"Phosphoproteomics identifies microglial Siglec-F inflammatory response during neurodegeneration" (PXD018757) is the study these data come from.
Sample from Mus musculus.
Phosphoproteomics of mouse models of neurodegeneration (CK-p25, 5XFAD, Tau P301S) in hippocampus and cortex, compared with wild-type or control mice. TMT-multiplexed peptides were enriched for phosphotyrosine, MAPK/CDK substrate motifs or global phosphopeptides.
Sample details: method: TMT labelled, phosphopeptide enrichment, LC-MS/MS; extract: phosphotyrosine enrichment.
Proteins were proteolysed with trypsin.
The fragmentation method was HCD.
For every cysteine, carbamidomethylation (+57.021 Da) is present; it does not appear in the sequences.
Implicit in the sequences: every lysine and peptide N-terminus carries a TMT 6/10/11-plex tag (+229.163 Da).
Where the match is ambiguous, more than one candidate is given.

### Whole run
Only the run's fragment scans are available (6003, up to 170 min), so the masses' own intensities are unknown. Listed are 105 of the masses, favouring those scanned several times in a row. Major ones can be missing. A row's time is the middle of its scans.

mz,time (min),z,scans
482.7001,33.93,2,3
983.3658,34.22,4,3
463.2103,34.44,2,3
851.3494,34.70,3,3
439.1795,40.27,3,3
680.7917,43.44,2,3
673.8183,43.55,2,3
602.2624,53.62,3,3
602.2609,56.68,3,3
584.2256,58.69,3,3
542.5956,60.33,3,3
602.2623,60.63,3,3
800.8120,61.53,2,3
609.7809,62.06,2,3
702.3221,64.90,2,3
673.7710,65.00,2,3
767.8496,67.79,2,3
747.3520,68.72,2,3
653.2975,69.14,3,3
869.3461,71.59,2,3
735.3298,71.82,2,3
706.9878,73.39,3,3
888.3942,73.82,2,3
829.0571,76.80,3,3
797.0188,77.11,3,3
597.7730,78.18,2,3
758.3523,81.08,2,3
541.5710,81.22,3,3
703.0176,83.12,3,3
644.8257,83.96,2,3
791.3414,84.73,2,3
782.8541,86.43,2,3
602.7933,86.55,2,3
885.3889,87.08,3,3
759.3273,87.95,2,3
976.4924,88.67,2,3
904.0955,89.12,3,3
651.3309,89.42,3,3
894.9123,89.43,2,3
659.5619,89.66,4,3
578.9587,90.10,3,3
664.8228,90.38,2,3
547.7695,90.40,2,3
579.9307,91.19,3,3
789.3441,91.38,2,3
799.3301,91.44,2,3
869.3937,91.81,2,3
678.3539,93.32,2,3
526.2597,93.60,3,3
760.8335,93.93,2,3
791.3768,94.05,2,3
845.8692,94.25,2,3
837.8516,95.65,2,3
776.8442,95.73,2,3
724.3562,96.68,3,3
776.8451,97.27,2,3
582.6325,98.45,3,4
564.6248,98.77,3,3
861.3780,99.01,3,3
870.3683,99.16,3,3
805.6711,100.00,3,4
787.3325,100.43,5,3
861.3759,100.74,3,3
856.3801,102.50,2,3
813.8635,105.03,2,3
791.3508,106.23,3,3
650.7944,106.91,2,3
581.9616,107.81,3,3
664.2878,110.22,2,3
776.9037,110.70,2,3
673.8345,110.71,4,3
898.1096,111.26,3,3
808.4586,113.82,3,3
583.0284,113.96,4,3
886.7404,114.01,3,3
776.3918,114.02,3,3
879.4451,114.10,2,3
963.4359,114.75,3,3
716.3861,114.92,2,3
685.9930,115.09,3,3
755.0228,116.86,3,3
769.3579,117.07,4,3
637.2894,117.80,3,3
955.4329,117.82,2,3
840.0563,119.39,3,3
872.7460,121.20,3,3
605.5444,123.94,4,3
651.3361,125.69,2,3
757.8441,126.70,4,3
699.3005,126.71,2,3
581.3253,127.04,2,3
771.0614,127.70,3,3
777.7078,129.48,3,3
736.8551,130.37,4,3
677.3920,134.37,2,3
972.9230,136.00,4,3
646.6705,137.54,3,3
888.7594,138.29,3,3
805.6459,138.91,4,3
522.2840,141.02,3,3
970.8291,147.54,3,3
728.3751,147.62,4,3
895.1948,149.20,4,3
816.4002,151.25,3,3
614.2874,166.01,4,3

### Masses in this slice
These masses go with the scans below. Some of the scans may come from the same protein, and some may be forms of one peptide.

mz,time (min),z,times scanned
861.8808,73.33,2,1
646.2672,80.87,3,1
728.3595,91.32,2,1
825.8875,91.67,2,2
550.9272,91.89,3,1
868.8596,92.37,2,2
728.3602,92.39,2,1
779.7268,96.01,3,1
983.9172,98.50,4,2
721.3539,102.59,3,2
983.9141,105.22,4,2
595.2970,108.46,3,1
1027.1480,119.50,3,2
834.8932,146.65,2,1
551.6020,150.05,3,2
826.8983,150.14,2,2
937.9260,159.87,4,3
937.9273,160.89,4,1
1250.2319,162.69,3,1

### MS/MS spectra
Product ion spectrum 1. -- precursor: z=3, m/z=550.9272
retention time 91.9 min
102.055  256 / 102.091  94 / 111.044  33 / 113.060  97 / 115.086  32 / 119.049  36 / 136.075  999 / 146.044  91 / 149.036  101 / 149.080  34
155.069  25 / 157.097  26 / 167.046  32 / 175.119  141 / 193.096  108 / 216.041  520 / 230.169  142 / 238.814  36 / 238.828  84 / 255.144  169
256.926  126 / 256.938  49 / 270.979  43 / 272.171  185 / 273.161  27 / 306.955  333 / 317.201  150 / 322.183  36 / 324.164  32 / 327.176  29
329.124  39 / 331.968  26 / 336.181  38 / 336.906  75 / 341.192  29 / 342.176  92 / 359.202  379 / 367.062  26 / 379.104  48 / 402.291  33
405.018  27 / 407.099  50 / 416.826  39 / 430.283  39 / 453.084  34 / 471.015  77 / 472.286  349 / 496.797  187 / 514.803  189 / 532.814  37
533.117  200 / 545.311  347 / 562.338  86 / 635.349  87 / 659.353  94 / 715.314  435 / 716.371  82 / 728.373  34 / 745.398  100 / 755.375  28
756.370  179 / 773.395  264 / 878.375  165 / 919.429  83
Candidate: SLDNGGYY(ph)ISPR [55%]; or SLDNGGY(ph)YISPR [45%]
Labelled peaks for the first candidate: Y immonium (136.075); y1 (175.119); Y(ph) immonium (216.041); tag ion (230.169); y2-17 (255.144); y2 (272.171); b1 (317.201); y3-18 (341.192); y3-17 (342.176); y3 (359.202); int YY(ph)-28 (379.104); a2 (402.291); int YY(ph) (407.099); b2 (430.283); y4 (472.286); b3 (545.311); b4 (659.353); y5 (715.314); b5 (716.371); a6 (745.398); b6-17 (756.370); b6 (773.395); y6 (878.375); b7-17 (919.429)

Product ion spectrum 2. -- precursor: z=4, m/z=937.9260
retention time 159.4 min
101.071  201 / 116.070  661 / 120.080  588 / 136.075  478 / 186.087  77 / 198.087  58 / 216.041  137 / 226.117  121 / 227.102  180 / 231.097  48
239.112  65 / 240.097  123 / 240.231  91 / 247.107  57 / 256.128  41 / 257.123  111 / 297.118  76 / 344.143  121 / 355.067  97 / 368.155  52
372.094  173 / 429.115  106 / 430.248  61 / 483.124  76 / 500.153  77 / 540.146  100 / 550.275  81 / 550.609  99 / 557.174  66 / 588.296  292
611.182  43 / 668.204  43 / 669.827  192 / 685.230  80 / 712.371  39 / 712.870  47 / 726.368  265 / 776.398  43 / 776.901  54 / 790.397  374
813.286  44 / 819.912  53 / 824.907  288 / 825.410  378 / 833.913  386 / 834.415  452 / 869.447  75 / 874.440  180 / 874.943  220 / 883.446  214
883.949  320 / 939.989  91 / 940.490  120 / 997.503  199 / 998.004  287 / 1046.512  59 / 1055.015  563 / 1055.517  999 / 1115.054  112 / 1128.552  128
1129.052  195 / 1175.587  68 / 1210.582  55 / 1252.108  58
Candidate: AEERPTFDYLQSVLDDFYTATEGQY(ph)QQQP [50%]; or AEERPTFDYLQSVLDDFY(ph)TATEGQYQQQP [40%]
Labelled peaks for the first candidate: Q immonium (101.071); y1 (116.070); F immonium (120.080); Y immonium (136.075); int GQ (186.087); Y(ph) immonium (216.041); y2-18 (226.117); y2-17 (227.102); int TE (231.097); int QQ (257.123); int LDD (344.143); int QY(ph) (372.094); int GQY(ph) (429.115); b2 (430.248); int QY(ph)Q (500.153); int GQY(ph)Q (557.174); b8(2+) (588.296); b9(2+) (669.827); b10(2+) (726.368); b11(2+) (790.397); b12-18(2+) (824.907); b12-18(2+) M+1 (825.410); b12(2+) (833.913); b12(2+) M+1 (834.415); b13-18(2+) (874.440); b13-17(2+) (874.943); b13(2+) (883.446); b13(2+) M+1 (883.949); b14(2+) (939.989); b14(2+) M+1 (940.490); b15(2+) (997.503); b15(2+) M+1 (998.004); b16-17(2+) (1046.512); b16(2+) (1055.015); b16(2+) M+1 (1055.517); b17(2+) (1128.552); b17(2+) M+1 (1129.052); b8 (1175.587)

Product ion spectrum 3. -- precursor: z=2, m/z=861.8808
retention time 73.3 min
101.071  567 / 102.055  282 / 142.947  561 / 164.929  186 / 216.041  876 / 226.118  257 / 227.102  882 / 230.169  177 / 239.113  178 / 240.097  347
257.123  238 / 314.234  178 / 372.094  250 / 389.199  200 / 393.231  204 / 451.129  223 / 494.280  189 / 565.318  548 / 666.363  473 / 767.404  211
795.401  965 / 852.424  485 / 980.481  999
Candidate: YTATEGQY(ph)QQQP [99%]
Labelled peaks: Q immonium (101.071); E immonium (102.055); Y(ph) immonium (216.041); y2-18 (226.118); y2-17 (227.102); tag ion (230.169); int QQ (257.123); int QY(ph) (372.094); b1 (393.231); b2 (494.280); b3 (565.318); b4 (666.363); a5 (767.404); b5 (795.401); b6 (852.424); b7 (980.481)

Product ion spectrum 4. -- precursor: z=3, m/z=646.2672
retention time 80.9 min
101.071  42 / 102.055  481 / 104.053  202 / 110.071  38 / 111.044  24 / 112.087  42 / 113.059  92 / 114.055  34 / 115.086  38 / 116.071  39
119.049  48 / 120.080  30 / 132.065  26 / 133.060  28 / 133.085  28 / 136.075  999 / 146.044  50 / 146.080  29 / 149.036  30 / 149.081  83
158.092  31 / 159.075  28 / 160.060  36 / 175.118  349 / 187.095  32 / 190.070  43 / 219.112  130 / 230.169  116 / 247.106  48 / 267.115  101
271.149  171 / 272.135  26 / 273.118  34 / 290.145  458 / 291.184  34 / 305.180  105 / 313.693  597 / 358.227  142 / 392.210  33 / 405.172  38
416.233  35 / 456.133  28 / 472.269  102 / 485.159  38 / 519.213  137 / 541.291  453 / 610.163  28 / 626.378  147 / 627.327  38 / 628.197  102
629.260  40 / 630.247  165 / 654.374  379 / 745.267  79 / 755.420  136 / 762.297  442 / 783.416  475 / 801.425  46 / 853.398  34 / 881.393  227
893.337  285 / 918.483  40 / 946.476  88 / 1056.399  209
Candidate: QNS(ph)LEYMDQNDDR [99%]
Labelled peaks: Q immonium (101.071); E immonium (102.055); M immonium (104.053); R-17 immonium (112.087); Y immonium (136.075); y1-17 (158.092); y1 (175.118); tag ion (230.169); y2-18 (272.135); y2-17 (273.118); y2 (290.145); b1 (358.227); y3 (405.172); b2 (472.269); y4 (519.213); b3-98 (541.291); y5-18 (629.260); y5-17 (630.247); b4-98 (654.374); y6-17 (745.267); y6 (762.297); b5-98 (783.416); a5 (853.398); b5 (881.393); y7 (893.337); b6-98 (946.476); y8 (1056.399)

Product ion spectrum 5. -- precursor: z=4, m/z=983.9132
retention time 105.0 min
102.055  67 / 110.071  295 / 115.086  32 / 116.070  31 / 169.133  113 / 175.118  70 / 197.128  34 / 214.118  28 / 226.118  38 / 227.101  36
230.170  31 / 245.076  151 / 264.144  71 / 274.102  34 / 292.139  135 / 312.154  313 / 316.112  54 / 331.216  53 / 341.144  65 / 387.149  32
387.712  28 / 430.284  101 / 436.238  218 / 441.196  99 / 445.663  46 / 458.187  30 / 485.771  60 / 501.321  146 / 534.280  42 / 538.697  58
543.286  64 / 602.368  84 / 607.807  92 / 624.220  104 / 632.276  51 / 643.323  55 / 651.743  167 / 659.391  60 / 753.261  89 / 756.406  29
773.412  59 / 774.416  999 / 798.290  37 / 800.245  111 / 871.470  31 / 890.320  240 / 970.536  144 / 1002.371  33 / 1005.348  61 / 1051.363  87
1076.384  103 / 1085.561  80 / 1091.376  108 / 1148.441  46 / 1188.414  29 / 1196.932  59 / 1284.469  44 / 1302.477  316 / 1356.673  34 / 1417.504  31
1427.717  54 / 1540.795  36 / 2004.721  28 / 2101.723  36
Candidate: TVATGDPVDEAAALPGHPQDTY(ph)DPEADHECCER [70%]; or TVATGDPVDEAAALPGHPQDT(ph)YDPEADHECCER [30%]
Labelled peaks for the first candidate: E immonium (102.055); H immonium (110.071); int PV-28 (169.133); y1 (175.118); int PV (197.128); int AAA (214.118); int PQ (226.118); int PE (227.101); tag ion (230.170); int DE (245.076); int TGD (274.102); int PGH (292.139); int DPV (312.154); int DEA (316.112); b1 (331.216); int PQD (341.144); int DEAA (387.149); b2 (430.284); int PVDE (441.196); y6(2+) (445.663); b3 (501.321); y8(2+) (538.697); b4 (602.368); y4 (624.220); int PGHPQD (632.276); y10(2+) (651.743); b5 (659.391); y5 (753.261); b6-18 (756.406); b6 (774.416); y19(3+) (798.290); int PQDTY(ph)D (800.245); b7 (871.470); y6 (890.320); b8 (970.536); y7 (1005.348); y16(2+) (1051.363); y8 (1076.384); b9 (1085.561); y19(2+) (1196.932); y10-18 (1284.469); y10 (1302.477); b12 (1356.673); y11 (1417.504); b13 (1427.717); b14 (1540.795); y16 (2101.723)

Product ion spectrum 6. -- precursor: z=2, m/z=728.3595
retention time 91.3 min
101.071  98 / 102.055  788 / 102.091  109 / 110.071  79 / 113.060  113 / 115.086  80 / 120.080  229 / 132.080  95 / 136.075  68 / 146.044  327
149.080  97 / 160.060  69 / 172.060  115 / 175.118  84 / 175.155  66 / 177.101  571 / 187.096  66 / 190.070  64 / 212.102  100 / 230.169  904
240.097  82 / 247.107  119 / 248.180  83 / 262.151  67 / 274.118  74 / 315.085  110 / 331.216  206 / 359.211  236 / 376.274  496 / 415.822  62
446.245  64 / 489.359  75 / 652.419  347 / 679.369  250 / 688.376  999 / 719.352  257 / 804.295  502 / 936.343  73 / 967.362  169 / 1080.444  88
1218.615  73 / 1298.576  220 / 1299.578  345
Candidate: ESY(ph)DYLK [99%]
Labelled peaks: E immonium (102.055); Y immonium (136.075); tag ion (230.169); a1 (331.216); b1 (359.211); y1 (376.274); b2 (446.245); y2 (489.359); y3 (652.419); p-98(2+) (679.369); p-18(2+) (719.352); b4 (804.295); b5 (967.362); b6 (1080.444)

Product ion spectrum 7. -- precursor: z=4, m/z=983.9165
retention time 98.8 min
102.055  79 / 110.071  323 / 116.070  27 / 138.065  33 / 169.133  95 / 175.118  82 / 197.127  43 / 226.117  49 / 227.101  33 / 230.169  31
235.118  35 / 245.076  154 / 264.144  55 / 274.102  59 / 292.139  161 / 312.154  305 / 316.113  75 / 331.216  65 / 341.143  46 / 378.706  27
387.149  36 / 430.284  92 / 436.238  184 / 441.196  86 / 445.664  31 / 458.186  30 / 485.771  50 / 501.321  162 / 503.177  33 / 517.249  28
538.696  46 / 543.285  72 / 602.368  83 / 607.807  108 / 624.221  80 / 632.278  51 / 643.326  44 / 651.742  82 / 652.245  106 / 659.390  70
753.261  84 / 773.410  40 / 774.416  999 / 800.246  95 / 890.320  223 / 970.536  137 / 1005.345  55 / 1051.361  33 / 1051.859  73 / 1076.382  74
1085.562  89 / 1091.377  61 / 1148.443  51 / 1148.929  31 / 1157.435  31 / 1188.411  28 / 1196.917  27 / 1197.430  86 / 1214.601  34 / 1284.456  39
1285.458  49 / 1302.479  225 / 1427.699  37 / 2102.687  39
Candidate: TVATGDPVDEAAALPGHPQDTY(ph)DPEADHECCER [90%]; or TVATGDPVDEAAALPGHPQDT(ph)YDPEADHECCER [10%]
Labelled peaks for the first candidate: E immonium (102.055); H immonium (110.071); int PV-28 (169.133); y1 (175.118); int PV (197.127); int PQ (226.117); int PE (227.101); tag ion (230.169); int HP (235.118); int DE (245.076); int TGD (274.102); int PGH (292.139); int DPV (312.154); int DEA (316.113); b1 (331.216); int PQD (341.143); int DEAA (387.149); b2 (430.284); int PVDE (441.196); y6(2+) (445.664); b3 (501.321); y7(2+) (503.177); int PGHPQ (517.249); y8(2+) (538.696); b4 (602.368); y4 (624.221); int PGHPQD (632.278); y10(2+) (651.742); y10(2+) M+1 (652.245); b5 (659.390); y5 (753.261); b6 (774.416); int PQDTY(ph)D (800.246); y6 (890.320); b8 (970.536); y7 (1005.345); y16(2+) (1051.361); y16(2+) M+1 (1051.859); y8 (1076.382); b9 (1085.562); y19(2+) (1196.917); b10 (1214.601); y10-18 (1284.456); y10-17 (1285.458); y10 (1302.479)

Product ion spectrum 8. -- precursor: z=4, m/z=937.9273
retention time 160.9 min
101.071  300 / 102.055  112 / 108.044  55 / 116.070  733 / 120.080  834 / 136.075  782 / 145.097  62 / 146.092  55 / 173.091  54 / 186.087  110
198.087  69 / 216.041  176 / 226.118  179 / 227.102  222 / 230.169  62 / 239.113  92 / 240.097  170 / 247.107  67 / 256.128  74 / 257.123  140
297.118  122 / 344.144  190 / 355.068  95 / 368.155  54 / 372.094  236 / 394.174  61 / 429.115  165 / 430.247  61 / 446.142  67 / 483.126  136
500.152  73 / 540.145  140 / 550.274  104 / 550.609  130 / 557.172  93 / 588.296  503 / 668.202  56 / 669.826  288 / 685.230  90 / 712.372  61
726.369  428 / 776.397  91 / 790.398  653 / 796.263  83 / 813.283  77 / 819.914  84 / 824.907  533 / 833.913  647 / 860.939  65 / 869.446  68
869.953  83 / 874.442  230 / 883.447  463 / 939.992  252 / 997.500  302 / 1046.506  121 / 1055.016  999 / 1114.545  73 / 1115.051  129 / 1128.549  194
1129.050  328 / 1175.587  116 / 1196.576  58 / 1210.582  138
Candidate: AEERPTFDYLQSVLDDFYTATEGQY(ph)QQQP [50%]; or AEERPTFDYLQSVLDDFY(ph)TATEGQYQQQP [40%]
Labelled peaks for the first candidate: Q immonium (101.071); E immonium (102.055); y1 (116.070); F immonium (120.080); Y immonium (136.075); int TA-28 (145.097); int TA (173.091); int GQ (186.087); Y(ph) immonium (216.041); y2-18 (226.118); y2-17 (227.102); tag ion (230.169); int QQ (257.123); int LDD (344.144); int QY(ph) (372.094); int GQY(ph) (429.115); b2 (430.247); int QY(ph)Q (500.152); int GQY(ph)Q (557.172); b8(2+) (588.296); b9(2+) (669.826); b10(2+) (726.369); b11(2+) (790.398); b12-18(2+) (824.907); b12(2+) (833.913); b13-18(2+) (874.442); b13(2+) (883.447); b14(2+) (939.992); b15(2+) (997.500); b16-17(2+) (1046.506); b16(2+) (1055.016); b17(2+) (1128.549); b17(2+) M+1 (1129.050); b8 (1175.587)

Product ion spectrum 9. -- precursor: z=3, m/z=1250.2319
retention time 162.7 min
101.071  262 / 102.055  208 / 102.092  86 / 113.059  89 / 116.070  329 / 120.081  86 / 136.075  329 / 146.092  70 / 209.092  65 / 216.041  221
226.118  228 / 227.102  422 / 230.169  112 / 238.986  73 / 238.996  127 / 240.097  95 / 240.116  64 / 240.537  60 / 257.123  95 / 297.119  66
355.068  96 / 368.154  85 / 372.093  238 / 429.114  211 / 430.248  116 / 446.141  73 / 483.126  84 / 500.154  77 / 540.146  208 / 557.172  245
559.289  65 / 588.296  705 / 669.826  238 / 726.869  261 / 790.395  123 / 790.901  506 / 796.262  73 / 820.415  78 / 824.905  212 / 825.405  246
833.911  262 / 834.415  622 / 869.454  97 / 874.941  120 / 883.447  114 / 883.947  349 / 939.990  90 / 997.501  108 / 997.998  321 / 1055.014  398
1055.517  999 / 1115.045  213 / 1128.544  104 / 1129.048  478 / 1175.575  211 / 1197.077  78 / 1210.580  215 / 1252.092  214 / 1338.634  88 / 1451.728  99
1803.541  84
Candidate: AEERPTFDYLQSVLDDFYTATEGQY(ph)QQQP [45%]; or AEERPTFDYLQSVLDDFY(ph)TATEGQYQQQP [45%]
Labelled peaks for the first candidate: Q immonium (101.071); E immonium (102.055); y1 (116.070); F immonium (120.081); Y immonium (136.075); Y(ph) immonium (216.041); y2-18 (226.118); y2-17 (227.102); tag ion (230.169); int GQY(ph) (429.114); b2 (430.248); int QY(ph)Q (500.154); int GQY(ph)Q (557.172); b3 (559.289); b8(2+) (588.296); b9(2+) (669.826); b11(2+) (790.395); b12-18(2+) (824.905); b12-17(2+) (825.405); b12(2+) (833.911); b13-17(2+) (874.941); b13(2+) (883.447); b14(2+) (939.990); b15(2+) (997.501); b16(2+) (1055.014); b17(2+) (1128.544); b8 (1175.575); b19-17(2+) (1252.092); b9 (1338.634); b10 (1451.728)

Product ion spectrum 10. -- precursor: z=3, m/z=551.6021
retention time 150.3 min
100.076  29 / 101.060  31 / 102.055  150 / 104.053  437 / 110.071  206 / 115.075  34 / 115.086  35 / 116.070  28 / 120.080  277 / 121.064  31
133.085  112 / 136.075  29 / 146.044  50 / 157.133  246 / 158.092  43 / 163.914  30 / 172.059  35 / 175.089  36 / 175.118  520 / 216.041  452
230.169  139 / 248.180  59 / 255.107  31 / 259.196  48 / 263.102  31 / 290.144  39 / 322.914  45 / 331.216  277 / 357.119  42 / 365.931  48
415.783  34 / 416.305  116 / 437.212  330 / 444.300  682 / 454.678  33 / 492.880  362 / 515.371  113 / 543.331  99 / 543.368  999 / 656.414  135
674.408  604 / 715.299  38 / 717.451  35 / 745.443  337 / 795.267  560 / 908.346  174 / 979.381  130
Candidate: TLVMAIY(ph)DFDR [99%]
Labelled peaks: M immonium (104.053); F immonium (120.080); Y immonium (136.075); y1-17 (158.092); y1 (175.118); Y(ph) immonium (216.041); tag ion (230.169); int DF (263.102); y2 (290.144); b1 (331.216); int IY(ph) (357.119); a2 (416.305); y3 (437.212); b2 (444.300); y6(2+) (454.678); a3 (515.371); b3 (543.368); b4 (674.408); a5 (717.451); b5 (745.443); y5 (795.267); y6 (908.346); y7 (979.381)

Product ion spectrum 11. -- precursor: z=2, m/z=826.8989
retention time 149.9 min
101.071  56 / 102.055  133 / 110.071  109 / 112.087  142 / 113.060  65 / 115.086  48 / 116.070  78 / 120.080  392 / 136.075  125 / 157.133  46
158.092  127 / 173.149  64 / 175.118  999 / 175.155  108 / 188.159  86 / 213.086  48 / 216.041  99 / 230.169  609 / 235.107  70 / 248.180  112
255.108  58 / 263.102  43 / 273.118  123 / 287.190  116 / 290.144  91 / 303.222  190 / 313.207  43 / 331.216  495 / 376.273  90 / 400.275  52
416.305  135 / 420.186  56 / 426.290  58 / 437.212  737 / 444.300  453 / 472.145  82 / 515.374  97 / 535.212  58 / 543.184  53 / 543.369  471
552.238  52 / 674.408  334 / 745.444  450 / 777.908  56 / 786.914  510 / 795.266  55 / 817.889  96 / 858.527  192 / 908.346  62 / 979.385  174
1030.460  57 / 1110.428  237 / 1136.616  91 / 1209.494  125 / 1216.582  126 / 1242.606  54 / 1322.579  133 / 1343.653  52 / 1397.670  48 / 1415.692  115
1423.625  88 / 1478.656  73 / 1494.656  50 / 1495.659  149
The same neutral mass as scan 10, at another charge and at about the same time. Recurring here: scan 10's b4, b5, y1, y2, y3, y5, y6 and y7.
Candidate: TLVMAIY(ph)DFDR [99%]
Labelled peaks: R-17 immonium (112.087); F immonium (120.080); Y immonium (136.075); y1-17 (158.092); y1 (175.118); Y(ph) immonium (216.041); tag ion (230.169); int DF-28 (235.107); int DF (263.102); y2-17 (273.118); y2 (290.144); a1 (303.222); b1 (331.216); a2 (416.305); y3-17 (420.186); b2-18 (426.290); y3 (437.212); b2 (444.300); int IY(ph)D (472.145); a3 (515.374); y4-17 (535.212); int AIY(ph)D (543.184); b3 (543.369); y4 (552.238); b4 (674.408); b5 (745.444); p-98(2+) (777.908); y5 (795.266); p-18(2+) (817.889); b6 (858.527); y6 (908.346); y7 (979.385); y8 (1110.428); y9 (1209.494); b8 (1216.582); y10 (1322.579)

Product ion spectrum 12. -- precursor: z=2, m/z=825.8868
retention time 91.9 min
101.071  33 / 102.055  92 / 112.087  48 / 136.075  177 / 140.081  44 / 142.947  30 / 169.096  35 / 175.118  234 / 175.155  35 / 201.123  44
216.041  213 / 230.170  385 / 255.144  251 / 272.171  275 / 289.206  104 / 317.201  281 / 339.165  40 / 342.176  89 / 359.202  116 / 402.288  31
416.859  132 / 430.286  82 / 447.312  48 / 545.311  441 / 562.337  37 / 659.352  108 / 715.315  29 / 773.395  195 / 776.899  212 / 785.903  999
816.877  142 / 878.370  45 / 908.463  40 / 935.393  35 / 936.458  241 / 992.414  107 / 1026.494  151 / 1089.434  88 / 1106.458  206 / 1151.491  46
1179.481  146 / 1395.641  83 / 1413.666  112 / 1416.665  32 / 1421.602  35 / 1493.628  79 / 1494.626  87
Candidate: SLDNGGYY(ph)ISPR [99%]
Labelled peaks: R-17 immonium (112.087); Y immonium (136.075); y1 (175.118); int IS (201.123); Y(ph) immonium (216.041); tag ion (230.170); y2-17 (255.144); y2 (272.171); a1 (289.206); b1 (317.201); y3-17 (342.176); y3 (359.202); a2 (402.288); b2 (430.286); b3 (545.311); b4 (659.352); y5 (715.315); b6 (773.395); p-98(2+) (776.899); p-18(2+) (816.877); y6 (878.370); a7 (908.463); y7 (935.393); b7 (936.458); y8 (992.414); y9-17 (1089.434); y9 (1106.458); a8 (1151.491); b8 (1179.481)

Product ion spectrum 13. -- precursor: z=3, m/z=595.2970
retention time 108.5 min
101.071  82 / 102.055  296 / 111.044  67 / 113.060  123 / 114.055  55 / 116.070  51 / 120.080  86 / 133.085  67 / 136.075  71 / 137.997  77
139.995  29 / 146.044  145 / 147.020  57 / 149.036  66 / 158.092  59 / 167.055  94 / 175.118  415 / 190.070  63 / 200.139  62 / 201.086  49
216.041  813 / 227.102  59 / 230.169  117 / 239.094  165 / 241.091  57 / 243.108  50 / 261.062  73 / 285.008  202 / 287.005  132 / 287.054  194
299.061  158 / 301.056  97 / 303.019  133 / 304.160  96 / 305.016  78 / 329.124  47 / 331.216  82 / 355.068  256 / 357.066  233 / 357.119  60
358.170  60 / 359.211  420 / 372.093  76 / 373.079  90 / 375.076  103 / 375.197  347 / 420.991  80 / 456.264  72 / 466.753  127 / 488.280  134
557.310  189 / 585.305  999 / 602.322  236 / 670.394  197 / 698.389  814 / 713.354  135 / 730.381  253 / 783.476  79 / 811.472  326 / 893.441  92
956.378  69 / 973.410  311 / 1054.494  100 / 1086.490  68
Candidate: EPELLY(ph)QNIAER [99%]
Labelled peaks: Q immonium (101.071); E immonium (102.055); Y immonium (136.075); y1-17 (158.092); y1 (175.118); int AE (201.086); Y(ph) immonium (216.041); int PE (227.102); tag ion (230.169); int QN (243.108); y2 (304.160); int LY(ph)-28 (329.124); a1 (331.216); int LY(ph) (357.119); y3-17 (358.170); b1 (359.211); int Y(ph)Q (372.093); y3 (375.197); b2 (456.264); y4 (488.280); a3 (557.310); b3 (585.305); y5 (602.322); a4 (670.394); b4 (698.389); y6 (730.381); a5 (783.476); b5 (811.472); y7-17 (956.378); y7 (973.410); b6 (1054.494); y8 (1086.490)

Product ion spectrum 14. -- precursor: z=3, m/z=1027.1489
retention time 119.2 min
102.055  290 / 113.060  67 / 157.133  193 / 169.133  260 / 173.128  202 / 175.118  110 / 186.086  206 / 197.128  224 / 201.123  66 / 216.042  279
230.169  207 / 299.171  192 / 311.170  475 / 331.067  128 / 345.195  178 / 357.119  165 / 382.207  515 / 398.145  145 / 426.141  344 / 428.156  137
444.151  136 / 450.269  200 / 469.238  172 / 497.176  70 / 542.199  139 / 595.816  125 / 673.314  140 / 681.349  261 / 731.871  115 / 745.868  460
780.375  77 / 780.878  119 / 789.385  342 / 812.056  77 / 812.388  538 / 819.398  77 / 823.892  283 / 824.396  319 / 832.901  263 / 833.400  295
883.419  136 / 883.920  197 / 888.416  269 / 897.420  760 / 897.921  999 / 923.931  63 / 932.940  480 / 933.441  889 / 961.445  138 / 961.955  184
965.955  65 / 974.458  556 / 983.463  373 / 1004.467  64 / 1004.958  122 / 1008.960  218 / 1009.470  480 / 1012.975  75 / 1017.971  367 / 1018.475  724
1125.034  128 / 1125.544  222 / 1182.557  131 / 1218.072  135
Candidate: DKEETEGNESSEATSPVNAIY(ph)SLA [70%]; or DKEETEGNESSEATS(ph)PVNAIYSLA [15%]; or anything else [15%]
Labelled peaks for the first candidate: E immonium (102.055); int PV-28 (169.133); int SL-28 (173.128); int NA (186.086); int PV (197.128); int SL (201.123); Y(ph) immonium (216.042); tag ion (230.169); int NAI (299.171); int PVN (311.170); int Y(ph)S (331.067); b1 (345.195); int IY(ph) (357.119); int PVNA (382.207); int IY(ph)S-18 (426.141); int AIY(ph) (428.156); int IY(ph)S (444.151); int NAIY(ph) (542.199); b6(2+) (595.816); b8(2+) (681.349); b9(2+) (745.868); b10-18(2+) (780.375); b10-17(2+) (780.878); b10(2+) (789.385); b11-18(2+) (823.892); b11-18(2+) M+1 (824.396); b11(2+) (832.901); b11(2+) M+1 (833.400); b12-18(2+) (888.416); b12(2+) (897.420); b12(2+) M+1 (897.921); b13-18(2+) (923.931); b13(2+) (932.940); b13(2+) M+1 (933.441); b14-18(2+) (974.458); b14(2+) (983.463); y9-18 (1009.470); b15-18(2+) (1017.971); b15-17(2+) (1018.475); b17(2+) (1125.034); b17(2+) M+1 (1125.544)

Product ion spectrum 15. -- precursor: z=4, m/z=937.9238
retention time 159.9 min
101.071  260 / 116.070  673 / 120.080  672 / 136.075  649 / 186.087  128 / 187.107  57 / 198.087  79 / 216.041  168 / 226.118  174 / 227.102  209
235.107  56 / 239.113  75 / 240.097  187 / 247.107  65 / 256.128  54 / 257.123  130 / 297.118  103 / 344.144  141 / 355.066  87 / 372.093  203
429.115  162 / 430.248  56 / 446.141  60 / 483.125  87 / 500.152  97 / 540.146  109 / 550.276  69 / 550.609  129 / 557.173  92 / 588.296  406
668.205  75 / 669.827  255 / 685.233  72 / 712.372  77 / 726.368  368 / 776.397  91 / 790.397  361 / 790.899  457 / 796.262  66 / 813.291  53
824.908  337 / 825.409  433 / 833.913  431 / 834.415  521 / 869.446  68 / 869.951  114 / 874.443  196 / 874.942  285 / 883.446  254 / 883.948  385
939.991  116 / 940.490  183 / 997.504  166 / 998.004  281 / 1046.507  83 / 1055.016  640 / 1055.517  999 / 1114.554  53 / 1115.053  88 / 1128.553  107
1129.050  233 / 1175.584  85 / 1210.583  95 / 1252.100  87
Candidate: AEERPTFDYLQSVLDDFYTATEGQY(ph)QQQP [50%]; or AEERPTFDYLQSVLDDFY(ph)TATEGQYQQQP [40%]
Labelled peaks for the first candidate: Q immonium (101.071); y1 (116.070); F immonium (120.080); Y immonium (136.075); int GQ (186.087); int SV (187.107); Y(ph) immonium (216.041); y2-18 (226.118); y2-17 (227.102); int QQ (257.123); int LDD (344.144); int QY(ph) (372.093); int GQY(ph) (429.115); b2 (430.248); int QY(ph)Q (500.152); int GQY(ph)Q (557.173); b8(2+) (588.296); b9(2+) (669.827); b10(2+) (726.368); b11(2+) (790.397); b11(2+) M+1 (790.899); b12-18(2+) (824.908); b12-18(2+) M+1 (825.409); b12(2+) (833.913); b12(2+) M+1 (834.415); b13-18(2+) (874.443); b13-17(2+) (874.942); b13(2+) (883.446); b13(2+) M+1 (883.948); b14(2+) (939.991); b14(2+) M+1 (940.490); b15(2+) (997.504); b15(2+) M+1 (998.004); b16-17(2+) (1046.507); b16(2+) (1055.016); b16(2+) M+1 (1055.517); b17(2+) (1128.553); b17(2+) M+1 (1129.050); b8 (1175.584); b19-17(2+) (1252.100)

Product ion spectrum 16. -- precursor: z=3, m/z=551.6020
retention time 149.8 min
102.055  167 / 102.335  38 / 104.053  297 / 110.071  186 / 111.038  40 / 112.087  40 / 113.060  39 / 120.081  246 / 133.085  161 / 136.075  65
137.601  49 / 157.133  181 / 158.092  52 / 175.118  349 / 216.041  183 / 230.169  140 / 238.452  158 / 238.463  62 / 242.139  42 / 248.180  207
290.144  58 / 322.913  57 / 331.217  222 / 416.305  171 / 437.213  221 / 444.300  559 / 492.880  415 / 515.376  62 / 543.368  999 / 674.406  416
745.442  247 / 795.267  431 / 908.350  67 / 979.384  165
The same precursor as scan 10. Shared peaks include scan 10's b4, b5, y1, y2, y3, y5, y6 and y7.
Candidate: TLVMAIY(ph)DFDR [99%]
Labelled peaks: M immonium (104.053); R-17 immonium (112.087); F immonium (120.081); Y immonium (136.075); y1-17 (158.092); y1 (175.118); Y(ph) immonium (216.041); tag ion (230.169); y2 (290.144); b1 (331.217); a2 (416.305); y3 (437.213); b2 (444.300); a3 (515.376); b3 (543.368); b4 (674.406); b5 (745.442); y5 (795.267); y6 (908.350); y7 (979.384)

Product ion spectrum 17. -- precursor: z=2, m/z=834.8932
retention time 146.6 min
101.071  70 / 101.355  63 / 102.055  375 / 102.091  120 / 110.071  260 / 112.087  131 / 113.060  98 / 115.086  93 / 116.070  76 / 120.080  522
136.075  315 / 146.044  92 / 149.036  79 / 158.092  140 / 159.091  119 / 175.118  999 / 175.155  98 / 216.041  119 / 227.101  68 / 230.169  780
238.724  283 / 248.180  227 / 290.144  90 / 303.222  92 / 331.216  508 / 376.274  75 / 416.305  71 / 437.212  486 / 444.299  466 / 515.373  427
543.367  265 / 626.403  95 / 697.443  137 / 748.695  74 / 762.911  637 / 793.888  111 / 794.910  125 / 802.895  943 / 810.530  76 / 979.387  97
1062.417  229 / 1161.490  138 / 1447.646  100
Compared with scan 10, this peptide measures about 15.99 Da heavier. Recurring here: that scan's b1, b2, b3, y1, y2, y3 and y7.
Candidate: TLVM(ox)AIY(ph)DFDR [99%]
Labelled peaks: R-17 immonium (112.087); F immonium (120.080); Y immonium (136.075); y1-17 (158.092); y1 (175.118); Y(ph) immonium (216.041); tag ion (230.169); y2 (290.144); a1 (303.222); b1 (331.216); a2 (416.305); y3 (437.212); b2 (444.299); a3 (515.373); b3 (543.367); b4-64 (626.403); b5-64 (697.443); p-64(2+) (802.895); y7 (979.387); y8-64 (1062.417); y9-64 (1161.490)

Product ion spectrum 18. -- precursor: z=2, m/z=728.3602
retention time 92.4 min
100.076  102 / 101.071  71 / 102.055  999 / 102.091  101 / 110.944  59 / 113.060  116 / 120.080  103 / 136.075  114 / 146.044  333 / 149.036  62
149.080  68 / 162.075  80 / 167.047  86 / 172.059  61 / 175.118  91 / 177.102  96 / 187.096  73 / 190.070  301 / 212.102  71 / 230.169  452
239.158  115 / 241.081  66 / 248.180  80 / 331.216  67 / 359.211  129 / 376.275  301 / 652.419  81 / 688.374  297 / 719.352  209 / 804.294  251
Same precursor as scan 6. Shared peaks include that scan's b1, b4, y1 and y3.
Candidate: ESY(ph)DYLK [90%]
Labelled peaks: E immonium (102.055); Y immonium (136.075); tag ion (230.169); a1 (331.216); b1 (359.211); y1 (376.275); y3 (652.419); p-18(2+) (719.352); b4 (804.294)

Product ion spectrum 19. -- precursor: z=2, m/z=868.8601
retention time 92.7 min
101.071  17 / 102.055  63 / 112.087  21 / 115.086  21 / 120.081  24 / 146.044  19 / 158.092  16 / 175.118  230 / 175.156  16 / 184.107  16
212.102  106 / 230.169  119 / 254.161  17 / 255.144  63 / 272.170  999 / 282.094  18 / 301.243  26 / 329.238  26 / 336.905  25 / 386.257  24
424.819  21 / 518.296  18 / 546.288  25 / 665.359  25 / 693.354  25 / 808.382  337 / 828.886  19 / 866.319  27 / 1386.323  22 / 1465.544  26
Candidate: VGCFDPY(ph)SDDPR [90%]; or VGCFDPYS(ph)DDPR [10%]
Labelled peaks for the first candidate: R-17 immonium (112.087); F immonium (120.081); y1-17 (158.092); y1 (175.118); tag ion (230.169); y2-18 (254.161); y2-17 (255.144); y2 (272.170); a1 (301.243); b1 (329.238); b2 (386.257); a3 (518.296); b3 (546.288); a4 (665.359); b4 (693.354); b5 (808.382); b10 (1465.544)

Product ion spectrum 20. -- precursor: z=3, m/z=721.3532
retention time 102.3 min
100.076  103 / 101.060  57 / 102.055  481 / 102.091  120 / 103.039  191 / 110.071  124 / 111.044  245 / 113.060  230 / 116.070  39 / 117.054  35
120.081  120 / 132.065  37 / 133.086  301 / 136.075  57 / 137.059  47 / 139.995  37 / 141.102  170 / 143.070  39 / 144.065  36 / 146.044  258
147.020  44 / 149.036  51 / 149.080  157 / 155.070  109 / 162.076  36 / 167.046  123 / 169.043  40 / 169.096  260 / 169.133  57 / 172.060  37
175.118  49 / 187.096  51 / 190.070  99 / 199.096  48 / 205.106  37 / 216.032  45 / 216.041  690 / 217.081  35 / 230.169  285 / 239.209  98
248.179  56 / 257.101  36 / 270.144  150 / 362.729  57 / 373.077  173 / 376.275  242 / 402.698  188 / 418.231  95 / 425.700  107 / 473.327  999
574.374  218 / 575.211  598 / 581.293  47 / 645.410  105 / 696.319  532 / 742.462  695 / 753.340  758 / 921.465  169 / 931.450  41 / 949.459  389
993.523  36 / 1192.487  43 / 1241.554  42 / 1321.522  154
Candidate: GMYDGPVY(ph)EVPATPK [90%]
Labelled peaks: E immonium (102.055); Y immonium (136.075); int PA-28 (141.102); int PA (169.096); Y(ph) immonium (216.041); tag ion (230.169); int PAT (270.144); y5-18(2+) (362.729); int Y(ph)E (373.077); y1 (376.275); b2 (418.231); y2 (473.327); y3 (574.374); b3 (581.293); y4 (645.410); b4 (696.319); y5 (742.462); b5 (753.340); a7 (921.465); b7-18 (931.450); b7 (949.459); b8 (1192.487); b9 (1321.522)

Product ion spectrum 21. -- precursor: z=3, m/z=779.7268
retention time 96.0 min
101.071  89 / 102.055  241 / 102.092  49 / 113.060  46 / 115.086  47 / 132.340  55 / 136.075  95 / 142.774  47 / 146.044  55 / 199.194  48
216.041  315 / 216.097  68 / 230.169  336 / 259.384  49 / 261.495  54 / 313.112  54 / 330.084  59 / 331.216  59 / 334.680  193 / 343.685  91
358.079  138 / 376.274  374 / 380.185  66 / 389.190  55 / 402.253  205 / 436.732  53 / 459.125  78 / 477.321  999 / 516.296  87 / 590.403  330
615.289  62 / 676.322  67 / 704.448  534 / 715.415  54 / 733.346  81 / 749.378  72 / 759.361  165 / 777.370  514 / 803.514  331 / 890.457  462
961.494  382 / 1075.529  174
Candidate: TANCTLANTNY(ph)VNITK picked at isotope +1 [75%]; or TANCTLANT(ph)NYVNITK picked at isotope +1 [25%]
Labelled peaks for the first candidate: Y immonium (136.075); Y(ph) immonium (216.041); int NT (216.097); tag ion (230.169); int NY(ph)-28 (330.084); b1 (331.216); int NY(ph) (358.079); y1 (376.274); b2 (402.253); int TNY(ph) (459.125); y2 (477.321); b3 (516.296); y3 (590.403); b4 (676.322); y4 (704.448); a5 (749.378); b5-18 (759.361); b5 (777.370); y5 (803.514); b6 (890.457); b7 (961.494); b8 (1075.529)

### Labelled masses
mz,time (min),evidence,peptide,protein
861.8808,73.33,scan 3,YTATEGQY(ph)QQQP,Lyn
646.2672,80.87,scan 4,QNS(ph)LEYMDQNDDR,Hepacam
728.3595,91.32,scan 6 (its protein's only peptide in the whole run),ESY(ph)DYLK,Vps29 (rests on one peptide)
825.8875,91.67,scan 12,SLDNGGYY(ph)ISPR,Lyn (or a close relative)
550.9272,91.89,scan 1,SLDNGGYY(ph)ISPR (site uncertain),Lyn (or a close relative)
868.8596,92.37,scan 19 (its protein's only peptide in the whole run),VGCFDPY(ph)SDDPR (site uncertain),Llgl1 (rests on one peptide)
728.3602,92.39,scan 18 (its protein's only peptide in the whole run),ESY(ph)DYLK,Vps29 (rests on one peptide)
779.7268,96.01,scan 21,TANCTLANTNY(ph)VNITK picked at isotope +1 (site uncertain),Kcna2
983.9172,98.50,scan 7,TVATGDPVDEAAALPGHPQDTY(ph)DPEADHECCER (site uncertain),Kcna2
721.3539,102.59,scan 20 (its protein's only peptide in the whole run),GMYDGPVY(ph)EVPATPK,Crmp1 (rests on one peptide)
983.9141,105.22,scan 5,TVATGDPVDEAAALPGHPQDTY(ph)DPEADHECCER (site uncertain),Kcna2
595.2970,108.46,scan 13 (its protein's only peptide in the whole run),EPELLY(ph)QNIAER,Slitrk2 (rests on one peptide)
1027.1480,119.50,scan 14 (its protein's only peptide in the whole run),DKEETEGNESSEATSPVNAIY(ph)SLA (site uncertain),Nfasc (rests on one peptide)
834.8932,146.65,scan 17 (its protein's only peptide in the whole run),TLVM(ox)AIY(ph)DFDR,Syt2 (rests on one peptide)
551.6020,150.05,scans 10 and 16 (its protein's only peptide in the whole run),TLVMAIY(ph)DFDR,Syt2 (rests on one peptide)
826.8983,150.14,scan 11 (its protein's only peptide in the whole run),TLVMAIY(ph)DFDR,Syt2 (rests on one peptide)
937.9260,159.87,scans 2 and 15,AEERPTFDYLQSVLDDFYTATEGQY(ph)QQQP (site uncertain),Lyn
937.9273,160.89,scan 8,AEERPTFDYLQSVLDDFYTATEGQY(ph)QQQP (site uncertain),Lyn
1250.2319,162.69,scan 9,AEERPTFDYLQSVLDDFYTATEGQY(ph)QQQP (site uncertain),Lyn

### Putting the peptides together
- Scans 1, 2, 3, 8, 9, 12 and 15: 3 peptides of Tyrosine-protein kinase Lyn (Lyn, P25911). These scans cover residues 187-198 and 484-512 of its 512 residues. 1 of the peptides could also come from a close relative.
- Scans 5, 7 and 21: 2 peptides of Potassium voltage-gated channel subfamily A member 2 (Kcna2, P63141). These scans cover residues 2-34 and 479-494 of its 499 residues.